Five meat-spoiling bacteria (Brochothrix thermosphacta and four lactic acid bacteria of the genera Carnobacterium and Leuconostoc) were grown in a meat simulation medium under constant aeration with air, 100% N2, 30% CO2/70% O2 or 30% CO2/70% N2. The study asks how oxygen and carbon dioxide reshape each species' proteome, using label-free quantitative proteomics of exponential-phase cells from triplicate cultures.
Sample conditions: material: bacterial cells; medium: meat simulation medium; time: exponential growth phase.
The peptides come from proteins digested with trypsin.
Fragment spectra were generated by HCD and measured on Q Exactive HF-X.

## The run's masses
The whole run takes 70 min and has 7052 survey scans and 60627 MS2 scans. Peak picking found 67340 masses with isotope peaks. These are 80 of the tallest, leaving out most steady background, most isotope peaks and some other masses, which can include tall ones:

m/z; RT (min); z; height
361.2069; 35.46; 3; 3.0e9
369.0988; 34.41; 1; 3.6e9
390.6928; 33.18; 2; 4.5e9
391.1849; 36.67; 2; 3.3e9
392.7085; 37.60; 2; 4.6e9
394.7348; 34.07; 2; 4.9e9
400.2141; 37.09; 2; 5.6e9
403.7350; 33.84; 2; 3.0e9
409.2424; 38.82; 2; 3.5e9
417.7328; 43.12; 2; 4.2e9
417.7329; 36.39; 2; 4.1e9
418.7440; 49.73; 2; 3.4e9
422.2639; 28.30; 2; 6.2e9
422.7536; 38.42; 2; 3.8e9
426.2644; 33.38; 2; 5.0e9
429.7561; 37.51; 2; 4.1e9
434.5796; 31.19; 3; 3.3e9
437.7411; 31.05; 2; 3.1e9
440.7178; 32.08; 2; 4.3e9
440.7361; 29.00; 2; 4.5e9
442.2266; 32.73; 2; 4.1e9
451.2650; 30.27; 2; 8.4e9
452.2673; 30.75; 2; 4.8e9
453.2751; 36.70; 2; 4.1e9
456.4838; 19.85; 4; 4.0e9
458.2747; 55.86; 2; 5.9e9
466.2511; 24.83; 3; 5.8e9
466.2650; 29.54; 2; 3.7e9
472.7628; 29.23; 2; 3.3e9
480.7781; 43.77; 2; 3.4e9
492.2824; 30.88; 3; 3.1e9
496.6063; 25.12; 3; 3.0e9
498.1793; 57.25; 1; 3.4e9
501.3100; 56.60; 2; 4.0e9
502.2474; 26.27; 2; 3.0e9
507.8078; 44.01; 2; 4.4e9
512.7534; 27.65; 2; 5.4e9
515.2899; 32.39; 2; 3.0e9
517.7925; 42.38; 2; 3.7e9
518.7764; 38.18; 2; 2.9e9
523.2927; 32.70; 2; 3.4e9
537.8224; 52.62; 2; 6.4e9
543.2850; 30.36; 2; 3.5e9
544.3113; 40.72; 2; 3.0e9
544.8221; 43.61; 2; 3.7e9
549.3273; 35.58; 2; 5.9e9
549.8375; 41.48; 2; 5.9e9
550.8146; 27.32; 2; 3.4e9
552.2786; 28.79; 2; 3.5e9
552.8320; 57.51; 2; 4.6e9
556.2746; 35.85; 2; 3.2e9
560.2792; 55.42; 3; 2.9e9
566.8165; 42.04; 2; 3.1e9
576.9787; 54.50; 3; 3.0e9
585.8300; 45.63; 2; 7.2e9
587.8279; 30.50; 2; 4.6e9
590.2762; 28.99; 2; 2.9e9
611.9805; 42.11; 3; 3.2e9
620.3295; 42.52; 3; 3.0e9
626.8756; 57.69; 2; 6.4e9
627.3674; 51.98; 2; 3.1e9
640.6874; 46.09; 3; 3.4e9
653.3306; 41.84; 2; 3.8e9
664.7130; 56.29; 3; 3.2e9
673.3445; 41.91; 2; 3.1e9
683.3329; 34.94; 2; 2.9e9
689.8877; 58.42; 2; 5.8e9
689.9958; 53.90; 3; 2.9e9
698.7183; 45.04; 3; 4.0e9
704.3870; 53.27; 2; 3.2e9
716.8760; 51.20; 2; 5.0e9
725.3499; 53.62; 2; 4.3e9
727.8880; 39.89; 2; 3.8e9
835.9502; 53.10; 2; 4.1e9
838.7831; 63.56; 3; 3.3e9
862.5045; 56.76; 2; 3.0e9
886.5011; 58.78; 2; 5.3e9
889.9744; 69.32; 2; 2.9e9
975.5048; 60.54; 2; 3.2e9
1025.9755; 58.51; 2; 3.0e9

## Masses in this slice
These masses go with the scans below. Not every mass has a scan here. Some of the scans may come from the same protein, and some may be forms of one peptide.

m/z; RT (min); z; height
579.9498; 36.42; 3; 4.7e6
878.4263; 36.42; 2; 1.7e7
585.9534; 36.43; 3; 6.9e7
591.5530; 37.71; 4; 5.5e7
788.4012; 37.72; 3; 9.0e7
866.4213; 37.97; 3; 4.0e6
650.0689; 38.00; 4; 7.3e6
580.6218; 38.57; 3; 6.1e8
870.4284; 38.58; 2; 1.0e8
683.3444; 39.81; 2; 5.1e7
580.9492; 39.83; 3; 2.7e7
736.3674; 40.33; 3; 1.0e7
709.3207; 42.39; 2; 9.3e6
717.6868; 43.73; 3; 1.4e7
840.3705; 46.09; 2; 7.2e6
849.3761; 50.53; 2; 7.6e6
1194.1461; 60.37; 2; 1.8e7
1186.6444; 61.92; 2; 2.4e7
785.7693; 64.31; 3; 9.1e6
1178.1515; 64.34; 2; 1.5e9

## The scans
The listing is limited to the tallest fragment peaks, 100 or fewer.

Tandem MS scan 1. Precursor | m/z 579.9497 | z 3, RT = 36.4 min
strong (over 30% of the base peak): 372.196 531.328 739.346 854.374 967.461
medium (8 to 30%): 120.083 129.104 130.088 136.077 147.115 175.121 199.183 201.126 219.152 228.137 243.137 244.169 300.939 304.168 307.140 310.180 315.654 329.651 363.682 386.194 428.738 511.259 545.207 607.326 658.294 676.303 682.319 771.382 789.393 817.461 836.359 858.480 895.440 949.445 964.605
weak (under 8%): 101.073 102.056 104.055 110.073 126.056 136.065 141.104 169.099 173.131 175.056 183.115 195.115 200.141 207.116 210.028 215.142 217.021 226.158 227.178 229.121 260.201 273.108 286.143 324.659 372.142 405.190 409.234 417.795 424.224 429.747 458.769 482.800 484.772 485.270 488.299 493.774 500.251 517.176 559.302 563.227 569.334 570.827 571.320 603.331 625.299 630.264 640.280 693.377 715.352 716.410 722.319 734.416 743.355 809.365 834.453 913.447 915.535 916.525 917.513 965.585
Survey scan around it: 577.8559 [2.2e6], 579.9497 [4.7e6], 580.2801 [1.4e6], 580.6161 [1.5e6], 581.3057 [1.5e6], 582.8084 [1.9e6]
Peak annotations: y1 +K 147.115; y2 +Y 310.180; y3 +N 424.224; y4 +S 511.259; y5 +N 625.299; y6 +G 682.319; y7 +G 739.346; y8 +D 854.374; y9 +I 967.461; b5 545.207; b5++ 273.108; b6 +I 658.294; b6++ 329.651; b7 +I 771.382; b7++ 386.194; b9++ +ID 500.251; y1-H2O 129.104; y1-NH3 130.088; y7-NH3 722.319; y8-H2O 836.359; y9-H2O 949.445; b6-H2O 640.280; int. GDI 286.143; imm M 104.055; imm Y 136.077
First choice: M(+15.99)D(-18.01)KGDIIIDGGNSNYK
Reliability: 0.45
Runners-up: M(+15.99)DKGD(-18.01)IIIDGGNSNYK - 0.45
Positional isomers that this scan does not fully resolve.

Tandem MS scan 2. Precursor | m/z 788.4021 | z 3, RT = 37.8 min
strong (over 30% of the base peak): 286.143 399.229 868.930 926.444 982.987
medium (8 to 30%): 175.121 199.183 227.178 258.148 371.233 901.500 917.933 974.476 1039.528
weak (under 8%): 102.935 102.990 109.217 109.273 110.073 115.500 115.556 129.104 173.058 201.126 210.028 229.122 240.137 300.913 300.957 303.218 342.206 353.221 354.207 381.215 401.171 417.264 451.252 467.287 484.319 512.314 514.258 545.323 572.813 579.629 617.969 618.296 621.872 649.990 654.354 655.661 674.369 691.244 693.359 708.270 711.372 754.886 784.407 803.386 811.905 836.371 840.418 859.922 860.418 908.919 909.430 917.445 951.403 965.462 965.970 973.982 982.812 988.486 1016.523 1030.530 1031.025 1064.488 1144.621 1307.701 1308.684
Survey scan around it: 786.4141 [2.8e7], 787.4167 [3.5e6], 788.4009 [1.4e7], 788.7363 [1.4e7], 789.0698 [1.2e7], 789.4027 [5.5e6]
Peak annotations: y1 +R 175.121; y2 +K 303.218; y3 +N 417.264; y4 +Q 545.323; y5 +E 674.369; y7 +NL 901.500; y7++ 451.252; y8 +D 1016.523; y9 +K 1144.621; y9++ 572.813; y11++ +NY 711.372; y12++ +S 754.886; y13++ +N 811.905; y14++ +G 840.418; y15++ +G 868.930; y16++ +D 926.444; y17++ +I 982.987; y18++ +I 1039.528; y18+++ 693.359; b2 +GD 173.058; b3 +I 286.143; b4 +I 399.229; b5 +I 512.314; y15-H2O++ 859.922; y15-NH3++ 860.418; y16-H2O++ 917.445; y16-NH3++ 917.933; y17-H2O++ 973.982; y17-NH3++ 974.476; y18-H2O++ 1030.530; y18-NH3++ 1031.025; b4-H2O 381.215; b18-NH3++ 965.462; a3 258.148; a4 371.233; a5 484.319; int. II-CO 199.183; int. DI-CO 201.126; int. II 227.178; int. DI 229.122; int. DII 342.206; b18-NH3++ isotope 965.970
First choice: GDIIIDGGNSNYKDNLEQNKR
Reliability: 0.99

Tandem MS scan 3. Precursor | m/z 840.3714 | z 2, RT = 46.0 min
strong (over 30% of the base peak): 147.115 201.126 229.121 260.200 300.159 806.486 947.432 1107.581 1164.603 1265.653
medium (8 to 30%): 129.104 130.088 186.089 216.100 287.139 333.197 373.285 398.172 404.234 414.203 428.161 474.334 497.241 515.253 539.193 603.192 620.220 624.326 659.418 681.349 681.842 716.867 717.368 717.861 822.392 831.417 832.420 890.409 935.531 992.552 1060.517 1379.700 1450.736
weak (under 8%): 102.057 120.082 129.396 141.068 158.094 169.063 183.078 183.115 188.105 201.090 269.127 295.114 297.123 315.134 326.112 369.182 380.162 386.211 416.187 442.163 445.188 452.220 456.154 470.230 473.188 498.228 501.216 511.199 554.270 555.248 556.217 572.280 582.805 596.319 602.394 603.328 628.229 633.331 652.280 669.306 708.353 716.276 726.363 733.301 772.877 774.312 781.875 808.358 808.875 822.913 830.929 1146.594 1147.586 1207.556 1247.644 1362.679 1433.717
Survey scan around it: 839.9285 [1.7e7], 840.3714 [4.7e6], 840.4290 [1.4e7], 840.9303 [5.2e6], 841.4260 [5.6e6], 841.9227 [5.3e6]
Peak annotations: y1 +K 147.115; y2 +W 333.197; y3 +A 404.234; y5 +AQ 603.328; y8 +GDD 890.409; y9 +G 947.432; y10 +I 1060.517; y11 +M(+15.99) 1207.556; b4 326.112; b5 +F 473.188; b6 +M(+15.99) 620.220; b7 +I 733.301; y1-H2O 129.104; y1-NH3 130.088; y12-NH3++ 669.306; b5-NH3 456.154; b6-CH4SO 556.217; b6-NH3 603.192; b7-NH3 716.276; a5 445.188; imm F 120.082
First choice: N(-17.03)GGNFM(+15.99)IGGDDAQAWK
Reliability: 0.35
Runners-up: NGGN(-17.03)FM(+15.99)IGGDDAQAWK - 0.35
Positional isomers that this scan does not fully resolve.

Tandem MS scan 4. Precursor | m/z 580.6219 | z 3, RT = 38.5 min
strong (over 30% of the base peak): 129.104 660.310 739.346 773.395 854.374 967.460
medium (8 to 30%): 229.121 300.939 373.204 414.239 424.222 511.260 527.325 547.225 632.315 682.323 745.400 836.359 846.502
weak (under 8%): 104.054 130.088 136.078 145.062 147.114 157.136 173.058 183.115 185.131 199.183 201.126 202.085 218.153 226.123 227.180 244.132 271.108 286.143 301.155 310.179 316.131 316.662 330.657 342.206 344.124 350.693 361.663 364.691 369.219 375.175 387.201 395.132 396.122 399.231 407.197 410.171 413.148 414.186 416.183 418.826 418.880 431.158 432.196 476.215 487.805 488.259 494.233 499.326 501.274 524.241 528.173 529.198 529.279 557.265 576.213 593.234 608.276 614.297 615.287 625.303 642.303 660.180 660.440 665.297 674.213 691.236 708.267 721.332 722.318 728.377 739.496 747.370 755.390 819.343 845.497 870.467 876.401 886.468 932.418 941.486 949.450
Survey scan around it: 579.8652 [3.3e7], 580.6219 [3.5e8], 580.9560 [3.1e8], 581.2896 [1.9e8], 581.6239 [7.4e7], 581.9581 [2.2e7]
Peak annotations: y1 +K 147.114; y2 +Y 310.179; y3 +N 424.222; y4 +S 511.260; y5 +N 625.303; y6 +G 682.323; y7 +G 739.346; y8 +D 854.374; y9 +I 967.460; b3 +MDK 375.175; b4 +G 432.196; b5 +D 547.225; b6 +I 660.310; b6++ 330.657; b7 +I 773.395; b7++ 387.201; y1-H2O 129.104; y1-NH3 130.088; y3-NH3 407.197; y4-NH3 494.233; y5-NH3 608.276; y6-NH3 665.297; y7-H2O 721.332; y7-NH3 722.318; y7-NH3++ 361.663; y8-H2O 836.359; y9-H2O 949.450; b4-H2O 414.186; b6-H2O 642.303; b7-H2O 755.390; a6 632.315; a7 745.400; int. GD-CO 145.062; int. GD 173.058; int. II-CO 199.183; int. DI-CO 201.126; int. NS 202.085; int. II 227.180; int. DI 229.121; int. DK 244.132; int. GDI 286.143; int. DKG 301.155; int. NSN 316.131; int. DII 342.206; int. DGGN 344.124; int. GDII 399.231; int. KGDI 414.239; int. DKGD 416.183; imm M 104.054; imm Y 136.078
First choice: MDKGDIIIDGGNSNYK
Reliability: 0.99

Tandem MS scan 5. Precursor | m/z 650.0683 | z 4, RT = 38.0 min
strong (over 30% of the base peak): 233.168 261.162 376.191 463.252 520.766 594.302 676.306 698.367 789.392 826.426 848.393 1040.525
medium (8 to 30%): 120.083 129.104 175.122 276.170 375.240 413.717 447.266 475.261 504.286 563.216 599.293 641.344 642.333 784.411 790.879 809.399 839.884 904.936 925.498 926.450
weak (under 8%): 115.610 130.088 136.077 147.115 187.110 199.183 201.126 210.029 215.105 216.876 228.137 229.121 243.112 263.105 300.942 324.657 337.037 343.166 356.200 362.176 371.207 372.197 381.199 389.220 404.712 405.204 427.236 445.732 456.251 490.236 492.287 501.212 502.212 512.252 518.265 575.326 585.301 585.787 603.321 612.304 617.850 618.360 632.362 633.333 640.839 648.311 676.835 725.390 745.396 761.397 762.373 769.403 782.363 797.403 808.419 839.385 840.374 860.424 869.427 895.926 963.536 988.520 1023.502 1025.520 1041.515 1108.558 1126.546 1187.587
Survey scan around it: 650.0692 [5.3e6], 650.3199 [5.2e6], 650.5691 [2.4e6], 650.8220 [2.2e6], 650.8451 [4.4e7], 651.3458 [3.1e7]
Peak annotations: y1 +K 147.115; y2 +N 261.162; y3 +Q 389.220; y4 +E 518.265; y6 +NL 745.396; y7 +D 860.424; y8 +K 988.520; y11++ +SNY 676.835; y13++ +GN 762.373; y14++ +G 790.879; y15++ +D 848.393; y16++ +I 904.936; b5 563.216; b6 +I 676.306; b7 +I 789.392; b16++ 869.427; y1-H2O 129.104; y1-NH3 130.088; y3-H2O 371.207; y14-NH3++ 782.363; y15-H2O++ 839.385; y15-NH3++ 839.884; y16-H2O++ 895.926; b6-CH4SO 612.304; b7-CH4SO 725.390; a6 648.311; a7 761.397; imm Y 136.077
First choice: M(+15.99)DKGDIIIDGGNSNYKDNLEQNK
Reliability: 0.99

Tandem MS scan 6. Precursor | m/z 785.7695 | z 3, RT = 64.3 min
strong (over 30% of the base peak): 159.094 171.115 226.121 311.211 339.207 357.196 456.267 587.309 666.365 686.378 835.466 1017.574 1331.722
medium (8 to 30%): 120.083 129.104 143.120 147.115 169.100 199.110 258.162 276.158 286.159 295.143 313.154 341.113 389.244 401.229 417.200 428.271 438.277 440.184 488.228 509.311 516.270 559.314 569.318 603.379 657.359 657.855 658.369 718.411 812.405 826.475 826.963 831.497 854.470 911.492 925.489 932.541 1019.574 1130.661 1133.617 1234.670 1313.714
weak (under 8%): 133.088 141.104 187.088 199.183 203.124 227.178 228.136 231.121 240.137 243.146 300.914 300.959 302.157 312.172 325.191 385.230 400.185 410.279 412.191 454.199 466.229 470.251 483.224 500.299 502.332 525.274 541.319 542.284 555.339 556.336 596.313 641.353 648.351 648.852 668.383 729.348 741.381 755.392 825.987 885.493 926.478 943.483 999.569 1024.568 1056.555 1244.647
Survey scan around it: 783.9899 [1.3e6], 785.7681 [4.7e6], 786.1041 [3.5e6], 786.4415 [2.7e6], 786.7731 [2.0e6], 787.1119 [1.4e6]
Peak annotations: y1 +K 147.115; y2 +E 276.158; y3 +I 389.244; y4 +L 502.332; y5 +T 603.379; y6 +D 718.411; y7 +I 831.497; y8 +T 932.541; y9 +S 1019.574; y10 +N 1133.617; y11 +T 1234.670; y12 +P 1331.722; y12++ 666.365; y16++ 835.466; b2 +AV 171.115; b3 +W 357.196; b4 +V 456.267; b5 +M 587.309; b6 +V 686.378; b8 +PA 854.470; b9 +G 911.492; y1-H2O 129.104; y12-H2O 1313.714; y12-H2O++ 657.359; y12-NH3++ 657.855; a2 143.120; a4 428.271; a5 559.314; a8 826.475; int. PA-CO 141.104; int. PA 169.100; int. PT 199.110; int. LI-CO 199.183; int. VM-CO 203.124; int. PAG 226.121; int. LI 227.178; int. VM 231.121; int. VW-CO 258.162; int. VW 286.159; int. PTN-H2O 295.143; int. PTN 313.154; int. VPAG 325.191; int. PAGI 339.207; int. VWV 385.230; int. PTNS 400.185; int. WVM 417.200; int. VWVM 516.270; imm W 159.094
First choice: AVWVMVPAGIPTNSTIDTLIEK
Reliability: 0.99

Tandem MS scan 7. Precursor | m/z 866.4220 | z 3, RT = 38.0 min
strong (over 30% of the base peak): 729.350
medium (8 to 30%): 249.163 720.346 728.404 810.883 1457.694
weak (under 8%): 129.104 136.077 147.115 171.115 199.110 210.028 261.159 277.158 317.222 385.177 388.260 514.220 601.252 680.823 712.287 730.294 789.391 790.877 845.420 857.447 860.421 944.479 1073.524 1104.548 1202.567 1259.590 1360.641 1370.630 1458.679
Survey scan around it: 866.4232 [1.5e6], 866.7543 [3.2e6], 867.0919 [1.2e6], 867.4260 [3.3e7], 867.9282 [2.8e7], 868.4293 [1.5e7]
The same neutral mass as scan 5, in a different charge state and at about the same time. Shared peaks include that scan's b7, y1, y2, y7 and y14++.
Peak annotations: y1 +K 147.115; y2 +N 261.159; y7 860.421; y14++ 790.877; b7 789.391; y1-H2O 129.104; imm Y 136.077
First choice: M(+15.99)DKGDIIIDGGNSNYKDNLEQNK
Reliability: 0.60

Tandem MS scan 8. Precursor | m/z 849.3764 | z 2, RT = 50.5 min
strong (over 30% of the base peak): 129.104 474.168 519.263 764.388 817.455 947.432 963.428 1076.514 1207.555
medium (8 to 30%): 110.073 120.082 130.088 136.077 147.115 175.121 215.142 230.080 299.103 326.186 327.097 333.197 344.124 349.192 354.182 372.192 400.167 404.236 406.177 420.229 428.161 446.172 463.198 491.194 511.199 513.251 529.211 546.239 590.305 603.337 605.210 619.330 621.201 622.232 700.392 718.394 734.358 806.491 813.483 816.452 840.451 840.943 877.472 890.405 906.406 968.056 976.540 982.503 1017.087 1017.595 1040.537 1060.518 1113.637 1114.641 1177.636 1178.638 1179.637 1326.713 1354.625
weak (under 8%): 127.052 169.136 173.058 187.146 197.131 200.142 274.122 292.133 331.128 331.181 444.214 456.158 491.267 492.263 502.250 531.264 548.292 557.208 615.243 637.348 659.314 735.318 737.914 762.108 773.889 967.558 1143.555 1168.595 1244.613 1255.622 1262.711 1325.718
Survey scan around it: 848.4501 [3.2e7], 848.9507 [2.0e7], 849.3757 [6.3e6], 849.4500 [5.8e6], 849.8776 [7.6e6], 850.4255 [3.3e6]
Peak annotations: y1 +K 147.115; y2 +W(+15.99) 349.192; y3 +A 420.229; y4 +Q 548.292; y5 +A 619.330; y6 +D 734.358; y8 +GD 906.406; y9 +G 963.428; y10 +I 1076.514; y11 +M 1207.555; y12 +F 1354.625; b2 +N(+0.98)G 173.058; b3 +G 230.080; b4 +N 344.124; b5 +F 491.194; b6 +M 622.232; b7 +I 735.318; y1-H2O 129.104; y1-NH3 130.088; y2-H2O 331.181; y4-NH3 531.264; b4-NH3 327.097; b5-NH3 474.168; b6-NH3 605.210; a5 463.198; imm F 120.082
First choice: N(+0.98)GGNFMIGGDDAQAW(+15.99)K
Reliability: 0.99

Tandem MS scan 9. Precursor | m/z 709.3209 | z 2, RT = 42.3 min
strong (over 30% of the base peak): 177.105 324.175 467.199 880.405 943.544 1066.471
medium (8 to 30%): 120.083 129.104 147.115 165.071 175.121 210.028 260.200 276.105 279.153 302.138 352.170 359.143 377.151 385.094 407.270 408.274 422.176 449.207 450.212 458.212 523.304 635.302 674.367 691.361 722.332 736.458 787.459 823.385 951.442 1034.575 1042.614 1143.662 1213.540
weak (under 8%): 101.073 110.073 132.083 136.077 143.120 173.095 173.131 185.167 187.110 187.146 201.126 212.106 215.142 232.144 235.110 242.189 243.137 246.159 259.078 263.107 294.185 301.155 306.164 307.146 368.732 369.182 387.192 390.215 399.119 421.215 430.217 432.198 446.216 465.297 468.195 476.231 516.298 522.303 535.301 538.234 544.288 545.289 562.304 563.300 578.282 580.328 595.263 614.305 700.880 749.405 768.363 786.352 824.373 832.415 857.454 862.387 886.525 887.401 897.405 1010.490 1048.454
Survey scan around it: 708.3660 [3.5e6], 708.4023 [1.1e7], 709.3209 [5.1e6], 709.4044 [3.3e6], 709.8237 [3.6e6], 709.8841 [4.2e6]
Peak annotations: y1 +R 175.121; y2 +A 246.159; y4 +SG 390.215; y6 +GM 578.282; y7 +G 635.302; y8 +S 722.332; y9 +T 823.385; y10 +G 880.405; y11 +A 951.442; y12 +D 1066.471; y13 +F 1213.540; b2 +(+57.02)-FF 352.170; b3 +D 467.199; b4 +A 538.234; b5 +G 595.263; y10-H2O 862.387; y12-H2O 1048.454; a1 177.105; a2 324.175; int. FD-CO 235.110; int. FD 263.107; int. GMS 276.105; imm F 120.083
First choice: (+57.02)-FFDAGTSGGMSGAR
Reliability: 0.85

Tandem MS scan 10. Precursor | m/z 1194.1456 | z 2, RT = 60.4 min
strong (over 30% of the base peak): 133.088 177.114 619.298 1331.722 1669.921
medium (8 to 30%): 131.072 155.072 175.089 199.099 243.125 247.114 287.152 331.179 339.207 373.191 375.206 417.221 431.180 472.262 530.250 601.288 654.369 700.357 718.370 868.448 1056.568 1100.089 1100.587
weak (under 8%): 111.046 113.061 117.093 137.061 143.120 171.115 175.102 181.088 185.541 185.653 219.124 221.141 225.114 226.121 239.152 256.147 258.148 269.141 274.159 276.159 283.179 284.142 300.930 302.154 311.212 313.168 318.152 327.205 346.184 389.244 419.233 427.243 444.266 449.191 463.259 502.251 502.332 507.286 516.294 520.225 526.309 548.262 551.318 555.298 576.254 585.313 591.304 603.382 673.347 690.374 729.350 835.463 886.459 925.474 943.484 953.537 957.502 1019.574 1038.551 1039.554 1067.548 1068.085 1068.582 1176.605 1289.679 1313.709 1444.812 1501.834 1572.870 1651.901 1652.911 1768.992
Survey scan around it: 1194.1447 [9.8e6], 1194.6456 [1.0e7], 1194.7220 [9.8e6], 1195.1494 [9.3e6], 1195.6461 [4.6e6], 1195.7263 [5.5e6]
Compared with scan 6, the neutral mass is about 31.99 Da heavier. Recurring here: scan 6's b2, y2, y3, y4, y5, y9, y12 and y16++. Shifted by that mass: scan 6's b5 to 619.298, b6 to 718.370, b8 to 886.459, b9 to 943.484.
Peak annotations: y2 +EK 276.159; y3 +I 389.244; y4 +L 502.332; y5 +T 603.382; y9 1019.574; y12 +PTN 1331.722; y13 +I 1444.812; y14 +G 1501.834; y15 +A 1572.870; y16 +P 1669.921; y16++ 835.463; y17 +V 1768.992; b2 +AV 171.115; b3 +W(+15.99) 373.191; b4 +V 472.262; b5 +M(+15.99) 619.298; b6 +V 718.370; b8 +PA 886.459; b9 +G 943.484; b10 +I 1056.568; y2-H2O 258.148; y12-H2O 1313.709; y16-H2O 1651.901; y20-H2O++ 1100.089; y20-NH3++ 1100.587; b5-CH4SO 555.298; b5-H2O 601.288; b6-CH4SO 654.369; b6-H2O 700.357; b8-H2O 868.448; b9-H2O 925.474; b10-H2O 1038.551; a2 143.120; a4 444.266; a5 591.304; a6 690.374; int. PAG 226.121; int. PAGI 339.207; int. VM(+15.99)V 346.184; int. W(+15.99)VM(+15.99) 449.191; int. VW(+15.99)VM(+15.99) 548.262; b10-H2O isotope 1039.554; y16-H2O isotope 1652.911
First choice: AVW(+15.99)VM(+15.99)VPAGIPTNSTIDTLIEK
Reliability: 0.90

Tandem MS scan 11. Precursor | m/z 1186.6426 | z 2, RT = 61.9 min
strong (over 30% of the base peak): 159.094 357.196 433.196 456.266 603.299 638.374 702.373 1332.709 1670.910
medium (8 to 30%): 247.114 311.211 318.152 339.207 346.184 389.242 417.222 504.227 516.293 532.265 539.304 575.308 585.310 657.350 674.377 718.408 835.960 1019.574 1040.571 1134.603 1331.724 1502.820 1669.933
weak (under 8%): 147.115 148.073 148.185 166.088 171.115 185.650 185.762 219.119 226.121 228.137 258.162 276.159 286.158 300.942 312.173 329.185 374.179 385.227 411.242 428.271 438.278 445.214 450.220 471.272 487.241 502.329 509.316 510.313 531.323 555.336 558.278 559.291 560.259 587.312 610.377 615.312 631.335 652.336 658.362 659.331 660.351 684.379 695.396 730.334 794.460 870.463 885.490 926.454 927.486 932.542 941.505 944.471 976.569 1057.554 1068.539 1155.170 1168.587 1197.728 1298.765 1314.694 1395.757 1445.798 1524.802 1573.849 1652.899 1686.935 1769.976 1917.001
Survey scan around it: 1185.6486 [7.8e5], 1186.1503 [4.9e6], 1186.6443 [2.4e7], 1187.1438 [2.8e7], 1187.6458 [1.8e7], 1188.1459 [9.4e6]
Relative to scan 10, the neutral mass is about 15.01 Da lighter. Shared peaks include scan 10's b2, y2, y3, y4 and y9.
Peak annotations: y1 +K 147.115; y2 +E 276.159; y3 +I 389.242; y4 +L 502.329; y6 +DT 718.408; y8 +TI 932.542; y9 +S 1019.574; y10 +N(+0.98) 1134.603; y12 +PT 1332.709; y13 +I 1445.798; y14 +G 1502.820; y15 +A 1573.849; y16 +P 1670.910; y16++ 835.960; y17 +V 1769.976; y17++ 885.490; y18 +M(+15.99) 1917.001; b2 +AV 171.115; b3 +W 357.196; b4 +V 456.266; b5 +M(+15.99) 603.299; b6 +V 702.373; b8 +PA 870.463; b9 +G 927.486; b10 +I 1040.571; y12-H2O 1314.694; y16-H2O 1652.899; b5-CH4SO 539.304; b6-CH4SO 638.374; b10-CH4SO 976.569; a4 428.271; a5 575.308; a6 674.377; int. VM(+15.99)-CO 219.119; int. PAG 226.121; int. VM(+15.99) 247.114; int. VW-CO 258.162; int. VW 286.158; int. PAGI 339.207; int. VM(+15.99)V 346.184; int. VWV 385.227; int. WVM(+15.99) 433.196; int. VWVM(+15.99) 532.265; imm W 159.094
First choice: AVWVM(+15.99)VPAGIPTN(+0.98)STIDTLIEK
Reliability: 0.99

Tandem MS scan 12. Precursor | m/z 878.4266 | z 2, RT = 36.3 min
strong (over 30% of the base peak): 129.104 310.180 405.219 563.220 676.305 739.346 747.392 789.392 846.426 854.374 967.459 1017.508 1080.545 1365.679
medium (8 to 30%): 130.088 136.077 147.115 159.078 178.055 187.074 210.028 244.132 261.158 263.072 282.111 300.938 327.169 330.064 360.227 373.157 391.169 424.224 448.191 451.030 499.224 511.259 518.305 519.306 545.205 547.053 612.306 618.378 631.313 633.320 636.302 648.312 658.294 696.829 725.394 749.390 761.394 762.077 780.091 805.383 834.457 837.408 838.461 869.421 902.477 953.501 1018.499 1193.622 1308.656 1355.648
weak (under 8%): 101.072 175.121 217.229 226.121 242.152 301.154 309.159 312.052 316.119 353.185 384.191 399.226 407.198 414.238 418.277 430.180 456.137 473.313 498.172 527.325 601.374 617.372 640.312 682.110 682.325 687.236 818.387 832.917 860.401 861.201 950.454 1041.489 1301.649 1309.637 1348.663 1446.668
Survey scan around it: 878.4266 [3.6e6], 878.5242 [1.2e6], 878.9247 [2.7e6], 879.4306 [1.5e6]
Compared with scan 4, the neutral mass is about 15.99 Da heavier. The peaks in common include that scan's y1, y2, y3, y4, y6, y7, y8 and y9. Shifted by that mass: that scan's b3 to 391.169, b4 to 448.191, b5 to 563.220, b6 to 676.305, b7 to 789.392.
Peak annotations: y1 +K 147.115; y2 +Y 310.180; y3 +N 424.224; y4 +S 511.259; y6 +GN 682.325; y7 +G 739.346; y8 +D 854.374; y9 +I 967.459; y10 +I 1080.545; y11 +I 1193.622; y12 +D 1308.656; y13 +G 1365.679; y14++ +K 747.392; b2 +M(+15.99)D 263.072; b3 +K 391.169; b4 +G 448.191; b5 +D 563.220; b6 +I 676.305; b7 +I 789.392; b8 +I 902.477; b9 +D 1017.508; b14 1446.668; y1-H2O 129.104; y1-NH3 130.088; y3-NH3 407.198; y13-NH3 1348.663; b3-CH4SO 327.169; b3-H2O 373.157; b4-CH4SO 384.191; b4-H2O 430.180; b5-CH4SO 499.224; b5-H2O 545.205; b6-CH4SO 612.306; b6-H2O 658.294; b7-CH4SO 725.394; b9-CH4SO 953.501; a6 648.312; a7 761.394; precursor-CH4SO++ 846.426; precursor-H2O++ 869.421; int. DK 244.132; int. DKG 301.154; int. GDII 399.226; int. KGDI 414.238; imm Y 136.077
First choice: M(+15.99)DKGDIIIDGGNSNYK
Reliability: 0.99

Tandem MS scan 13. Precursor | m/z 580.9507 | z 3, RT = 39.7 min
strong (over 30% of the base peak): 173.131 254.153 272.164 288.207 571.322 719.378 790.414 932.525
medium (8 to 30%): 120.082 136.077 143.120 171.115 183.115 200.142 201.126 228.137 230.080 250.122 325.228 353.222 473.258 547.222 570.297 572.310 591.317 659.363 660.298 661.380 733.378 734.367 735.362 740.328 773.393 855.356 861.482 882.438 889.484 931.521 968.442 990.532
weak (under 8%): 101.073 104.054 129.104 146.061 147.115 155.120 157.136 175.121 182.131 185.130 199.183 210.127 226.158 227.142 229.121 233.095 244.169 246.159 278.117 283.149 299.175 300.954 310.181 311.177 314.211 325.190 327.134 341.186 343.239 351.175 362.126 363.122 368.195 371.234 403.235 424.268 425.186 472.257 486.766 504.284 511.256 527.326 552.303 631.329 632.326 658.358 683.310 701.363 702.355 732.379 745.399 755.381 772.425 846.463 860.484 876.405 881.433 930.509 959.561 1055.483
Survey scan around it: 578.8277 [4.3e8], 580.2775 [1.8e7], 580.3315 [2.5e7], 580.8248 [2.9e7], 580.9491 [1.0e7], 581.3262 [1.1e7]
Compared with scan 4, the neutral mass is about 0.99 Da heavier. Recurring here: that scan's b5, b7, y1, y2 and y4. Moved by the same mass: scan 4's y6 to 683.310, y7 to 740.328, y8 to 855.356, y9 to 968.442.
Peak annotations: y1 +K 147.115; y2 +Y 310.181; y4 +SN 511.256; y6 +GN(+0.98) 683.310; y7 +G 740.328; y8 +D 855.356; y9 +I 968.442; b5 547.222; b7 +II 773.393; y1-H2O 129.104; b7-H2O 755.381; a7 745.399; imm M 104.054; imm Y 136.077
First choice: MDKGDIIIDGGN(+0.98)SNYK
Reliability: 0.85

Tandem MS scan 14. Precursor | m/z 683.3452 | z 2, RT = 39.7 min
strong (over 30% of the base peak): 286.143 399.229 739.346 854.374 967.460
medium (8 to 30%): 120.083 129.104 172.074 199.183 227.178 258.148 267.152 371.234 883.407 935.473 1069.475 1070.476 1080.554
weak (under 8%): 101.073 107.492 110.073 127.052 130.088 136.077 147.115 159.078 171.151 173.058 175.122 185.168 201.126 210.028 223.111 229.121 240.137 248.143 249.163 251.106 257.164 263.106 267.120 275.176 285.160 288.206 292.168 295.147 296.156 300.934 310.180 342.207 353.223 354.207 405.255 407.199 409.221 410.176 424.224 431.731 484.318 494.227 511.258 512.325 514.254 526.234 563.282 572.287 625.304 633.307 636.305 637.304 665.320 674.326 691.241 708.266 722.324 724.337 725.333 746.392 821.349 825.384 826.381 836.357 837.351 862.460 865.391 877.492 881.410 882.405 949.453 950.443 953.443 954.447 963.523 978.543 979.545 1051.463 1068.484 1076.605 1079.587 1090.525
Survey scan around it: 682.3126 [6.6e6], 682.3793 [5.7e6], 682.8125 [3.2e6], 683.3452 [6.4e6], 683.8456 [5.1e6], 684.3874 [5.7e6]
Against scan 4, this peptide measures about 374.17 Da lighter. Recurring here: scan 4's y1, y2, y3, y4, y5, y7, y8 and y9. Moved by the same mass: scan 4's b5 to 173.058 (b2 here), b6 to 286.143 (b3 here), b7 to 399.229 (b4 here).
Peak annotations: y1 +K 147.115; y2 +Y 310.180; y3 +N 424.224; y4 +S 511.258; y5 +N 625.304; y7 +GG 739.346; y8 +D 854.374; y9 +I 967.460; y10 +I 1080.554; b2 +GD 173.058; b3 +I 286.143; b4 +I 399.229; y1-H2O 129.104; y1-NH3 130.088; y2-H2O 292.168; y3-NH3 407.199; y4-NH3 494.227; y7-NH3 722.324; y8-H2O 836.357; y8-NH3 837.351; y9-H2O 949.453; a3 258.148; a4 371.234; int. GN 172.074; int. II-CO 199.183; int. DI-CO 201.126; int. II 227.178; int. DI 229.121; int. DII 342.207; imm Y 136.077
First choice: GDIIIDGGNSNYK
Reliability: 0.99

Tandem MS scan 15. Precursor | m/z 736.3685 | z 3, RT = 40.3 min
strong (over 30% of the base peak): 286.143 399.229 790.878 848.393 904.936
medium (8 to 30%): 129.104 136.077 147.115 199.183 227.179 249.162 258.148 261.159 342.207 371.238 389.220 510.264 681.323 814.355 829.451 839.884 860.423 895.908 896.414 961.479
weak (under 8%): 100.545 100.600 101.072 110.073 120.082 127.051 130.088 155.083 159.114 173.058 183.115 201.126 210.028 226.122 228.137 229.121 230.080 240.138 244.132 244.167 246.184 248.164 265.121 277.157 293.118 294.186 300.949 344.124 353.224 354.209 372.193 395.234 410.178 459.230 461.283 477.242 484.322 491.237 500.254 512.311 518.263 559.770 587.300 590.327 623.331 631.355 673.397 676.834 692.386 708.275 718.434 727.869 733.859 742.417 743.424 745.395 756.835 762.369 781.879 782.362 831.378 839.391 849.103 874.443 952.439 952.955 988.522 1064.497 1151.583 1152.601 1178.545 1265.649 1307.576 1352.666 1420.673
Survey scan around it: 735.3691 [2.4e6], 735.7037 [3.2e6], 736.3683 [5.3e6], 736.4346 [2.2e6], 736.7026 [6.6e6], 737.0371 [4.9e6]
Against scan 2, this peptide measures about 156.10 Da lighter. Recurring here: that scan's b2, b3, b4 and b5. Moved by the same mass: scan 2's y2 to 147.115 (y1 here), y3 to 261.159 (y2 here), y4 to 389.220 (y3 here), y5 to 518.263 (y4 here), y7 to 745.395 (y6 here).
Peak annotations: y1 +K 147.115; y2 +N 261.159; y3 +Q 389.220; y4 +E 518.263; y5 +L 631.355; y6 +N 745.395; y7 +D 860.423; y8 +K 988.522; y9 +Y 1151.583; y11 +SN 1352.666; y11++ 676.834; y12++ +N 733.859; y13++ +G 762.369; y14++ +G 790.878; y15++ +D 848.393; y16++ +I 904.936; y17++ +I 961.479; b2 +GD 173.058; b3 +I 286.143; b4 +I 399.229; b5 +I 512.311; y1-H2O 129.104; y1-NH3 130.088; y2-NH3 244.132; y3-NH3 372.193; y4-H2O 500.254; y14-H2O++ 781.879; y14-NH3++ 782.362; y15-H2O++ 839.391; y15-NH3++ 839.884; y16-NH3++ 896.414; a3 258.148; a5 484.322; int. II-CO 199.183; int. DI-CO 201.126; int. II 227.179; int. NL 228.137; int. DI 229.121; int. DN 230.080; int. DII 342.207; int. DGGN 344.124; imm Q 101.072; imm Y 136.077
First choice: GDIIIDGGNSNYKDNLEQNK
Reliability: 0.99

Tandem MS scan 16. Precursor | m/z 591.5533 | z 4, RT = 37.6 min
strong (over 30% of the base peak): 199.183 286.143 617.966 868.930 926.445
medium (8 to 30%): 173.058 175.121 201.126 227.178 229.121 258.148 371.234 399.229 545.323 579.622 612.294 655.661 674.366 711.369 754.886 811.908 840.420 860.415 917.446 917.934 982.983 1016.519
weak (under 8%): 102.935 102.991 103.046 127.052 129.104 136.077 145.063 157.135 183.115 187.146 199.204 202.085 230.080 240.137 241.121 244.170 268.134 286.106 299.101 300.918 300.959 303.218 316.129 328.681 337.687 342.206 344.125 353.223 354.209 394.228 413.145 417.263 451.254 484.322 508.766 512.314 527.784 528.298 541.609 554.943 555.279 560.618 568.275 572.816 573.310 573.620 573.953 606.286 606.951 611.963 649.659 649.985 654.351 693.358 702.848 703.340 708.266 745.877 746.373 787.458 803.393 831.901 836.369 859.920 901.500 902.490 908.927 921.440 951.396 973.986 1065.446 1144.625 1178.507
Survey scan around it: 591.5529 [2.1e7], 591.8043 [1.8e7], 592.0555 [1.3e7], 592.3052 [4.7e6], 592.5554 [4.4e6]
The same neutral mass as scan 2, at another charge and at about the same time. Recurring here: scan 2's y11++, y12++, y13++, y14++, y15++, y16++, y17++ and y18+++.
Peak annotations: y1 +R 175.121; y2 +K 303.218; y3 +N 417.263; y4 +Q 545.323; y5 +E 674.366; y5++ 337.687; y6 +L 787.458; y6++ 394.228; y7 +N 901.500; y7++ 451.254; y8 +D 1016.519; y8++ 508.766; y9 +K 1144.625; y9++ 572.816; y10++ +Y 654.351; y11++ +N 711.369; y12++ +S 754.886; y13++ +N 811.908; y13+++ 541.609; y14++ +G 840.420; y14+++ 560.618; y15++ +G 868.930; y15+++ 579.622; y16++ +D 926.445; y16+++ 617.966; y17++ +I 982.983; y17+++ 655.661; y18+++ +I 693.358; b2 +GD 173.058; b3 +I 286.143; b4 +I 399.229; b5 +I 512.314; y4-NH3 528.298; y5-H2O++ 328.681; y12-H2O++ 745.877; y12-NH3++ 746.373; y13-NH3++ 803.393; y14-NH3++ 831.901; y15-H2O++ 859.920; y15-NH3++ 860.415; y16-H2O++ 917.446; y16-NH3++ 917.934; y17-H2O++ 973.986; b3-H2O 268.134; a2 145.063; a3 258.148; a4 371.234; a5 484.322; int. II-CO 199.183; int. DI-CO 201.126; int. NS 202.085; int. II 227.178; int. DI 229.121; int. DN 230.080; int. NSN 316.129; int. DII 342.206; int. DGGN 344.125; imm Y 136.077
First choice: GDIIIDGGNSNYKDNLEQNKR
Reliability: 0.99

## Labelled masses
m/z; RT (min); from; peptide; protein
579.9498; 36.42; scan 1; M(+15.99)D(-18.01)KGDIIIDGGNSNYK (site uncertain); gnd
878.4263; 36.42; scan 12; M(+15.99)DKGDIIIDGGNSNYK; gnd
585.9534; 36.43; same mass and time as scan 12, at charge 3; M(+15.99)DKGDIIIDGGNSNYK; gnd
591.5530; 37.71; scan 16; GDIIIDGGNSNYKDNLEQNKR; gnd
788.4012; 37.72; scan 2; GDIIIDGGNSNYKDNLEQNKR; gnd
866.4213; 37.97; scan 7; M(+15.99)DKGDIIIDGGNSNYKDNLEQNK (uncertain); gnd, if the peptide is right
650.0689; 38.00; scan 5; M(+15.99)DKGDIIIDGGNSNYKDNLEQNK; gnd
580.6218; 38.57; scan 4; MDKGDIIIDGGNSNYK; gnd
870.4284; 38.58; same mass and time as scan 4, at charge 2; MDKGDIIIDGGNSNYK; gnd
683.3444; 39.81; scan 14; GDIIIDGGNSNYK; gnd
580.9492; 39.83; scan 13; MDKGDIIIDGGN(+0.98)SNYK; gnd
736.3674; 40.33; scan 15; GDIIIDGGNSNYKDNLEQNK; gnd
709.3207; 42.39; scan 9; (+57.02)-FFDAGTSGGMSGAR; gnd
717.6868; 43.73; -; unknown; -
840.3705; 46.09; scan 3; N(-17.03)GGNFM(+15.99)IGGDDAQAWK (only a guess); gnd, if the peptide is right
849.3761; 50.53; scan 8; N(+0.98)GGNFMIGGDDAQAW(+15.99)K; gnd
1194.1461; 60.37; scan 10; AVW(+15.99)VM(+15.99)VPAGIPTNSTIDTLIEK; gnd
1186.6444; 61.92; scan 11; AVWVM(+15.99)VPAGIPTN(+0.98)STIDTLIEK; gnd
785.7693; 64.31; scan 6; AVWVMVPAGIPTNSTIDTLIEK; gnd
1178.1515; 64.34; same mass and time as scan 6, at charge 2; AVWVMVPAGIPTNSTIDTLIEK; gnd

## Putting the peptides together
- Scans 1, 2, 4, 5, 6, 8, 9, 10, 11, 12, 13, 14, 15 and 16: 8 peptides of Decarboxylating 6-phosphogluconate dehydrogenase (gnd, A0AB35G114). These scans cover residues 64-109 and 117-146 of its 302 residues. Scans 3 and 7 may belong here too.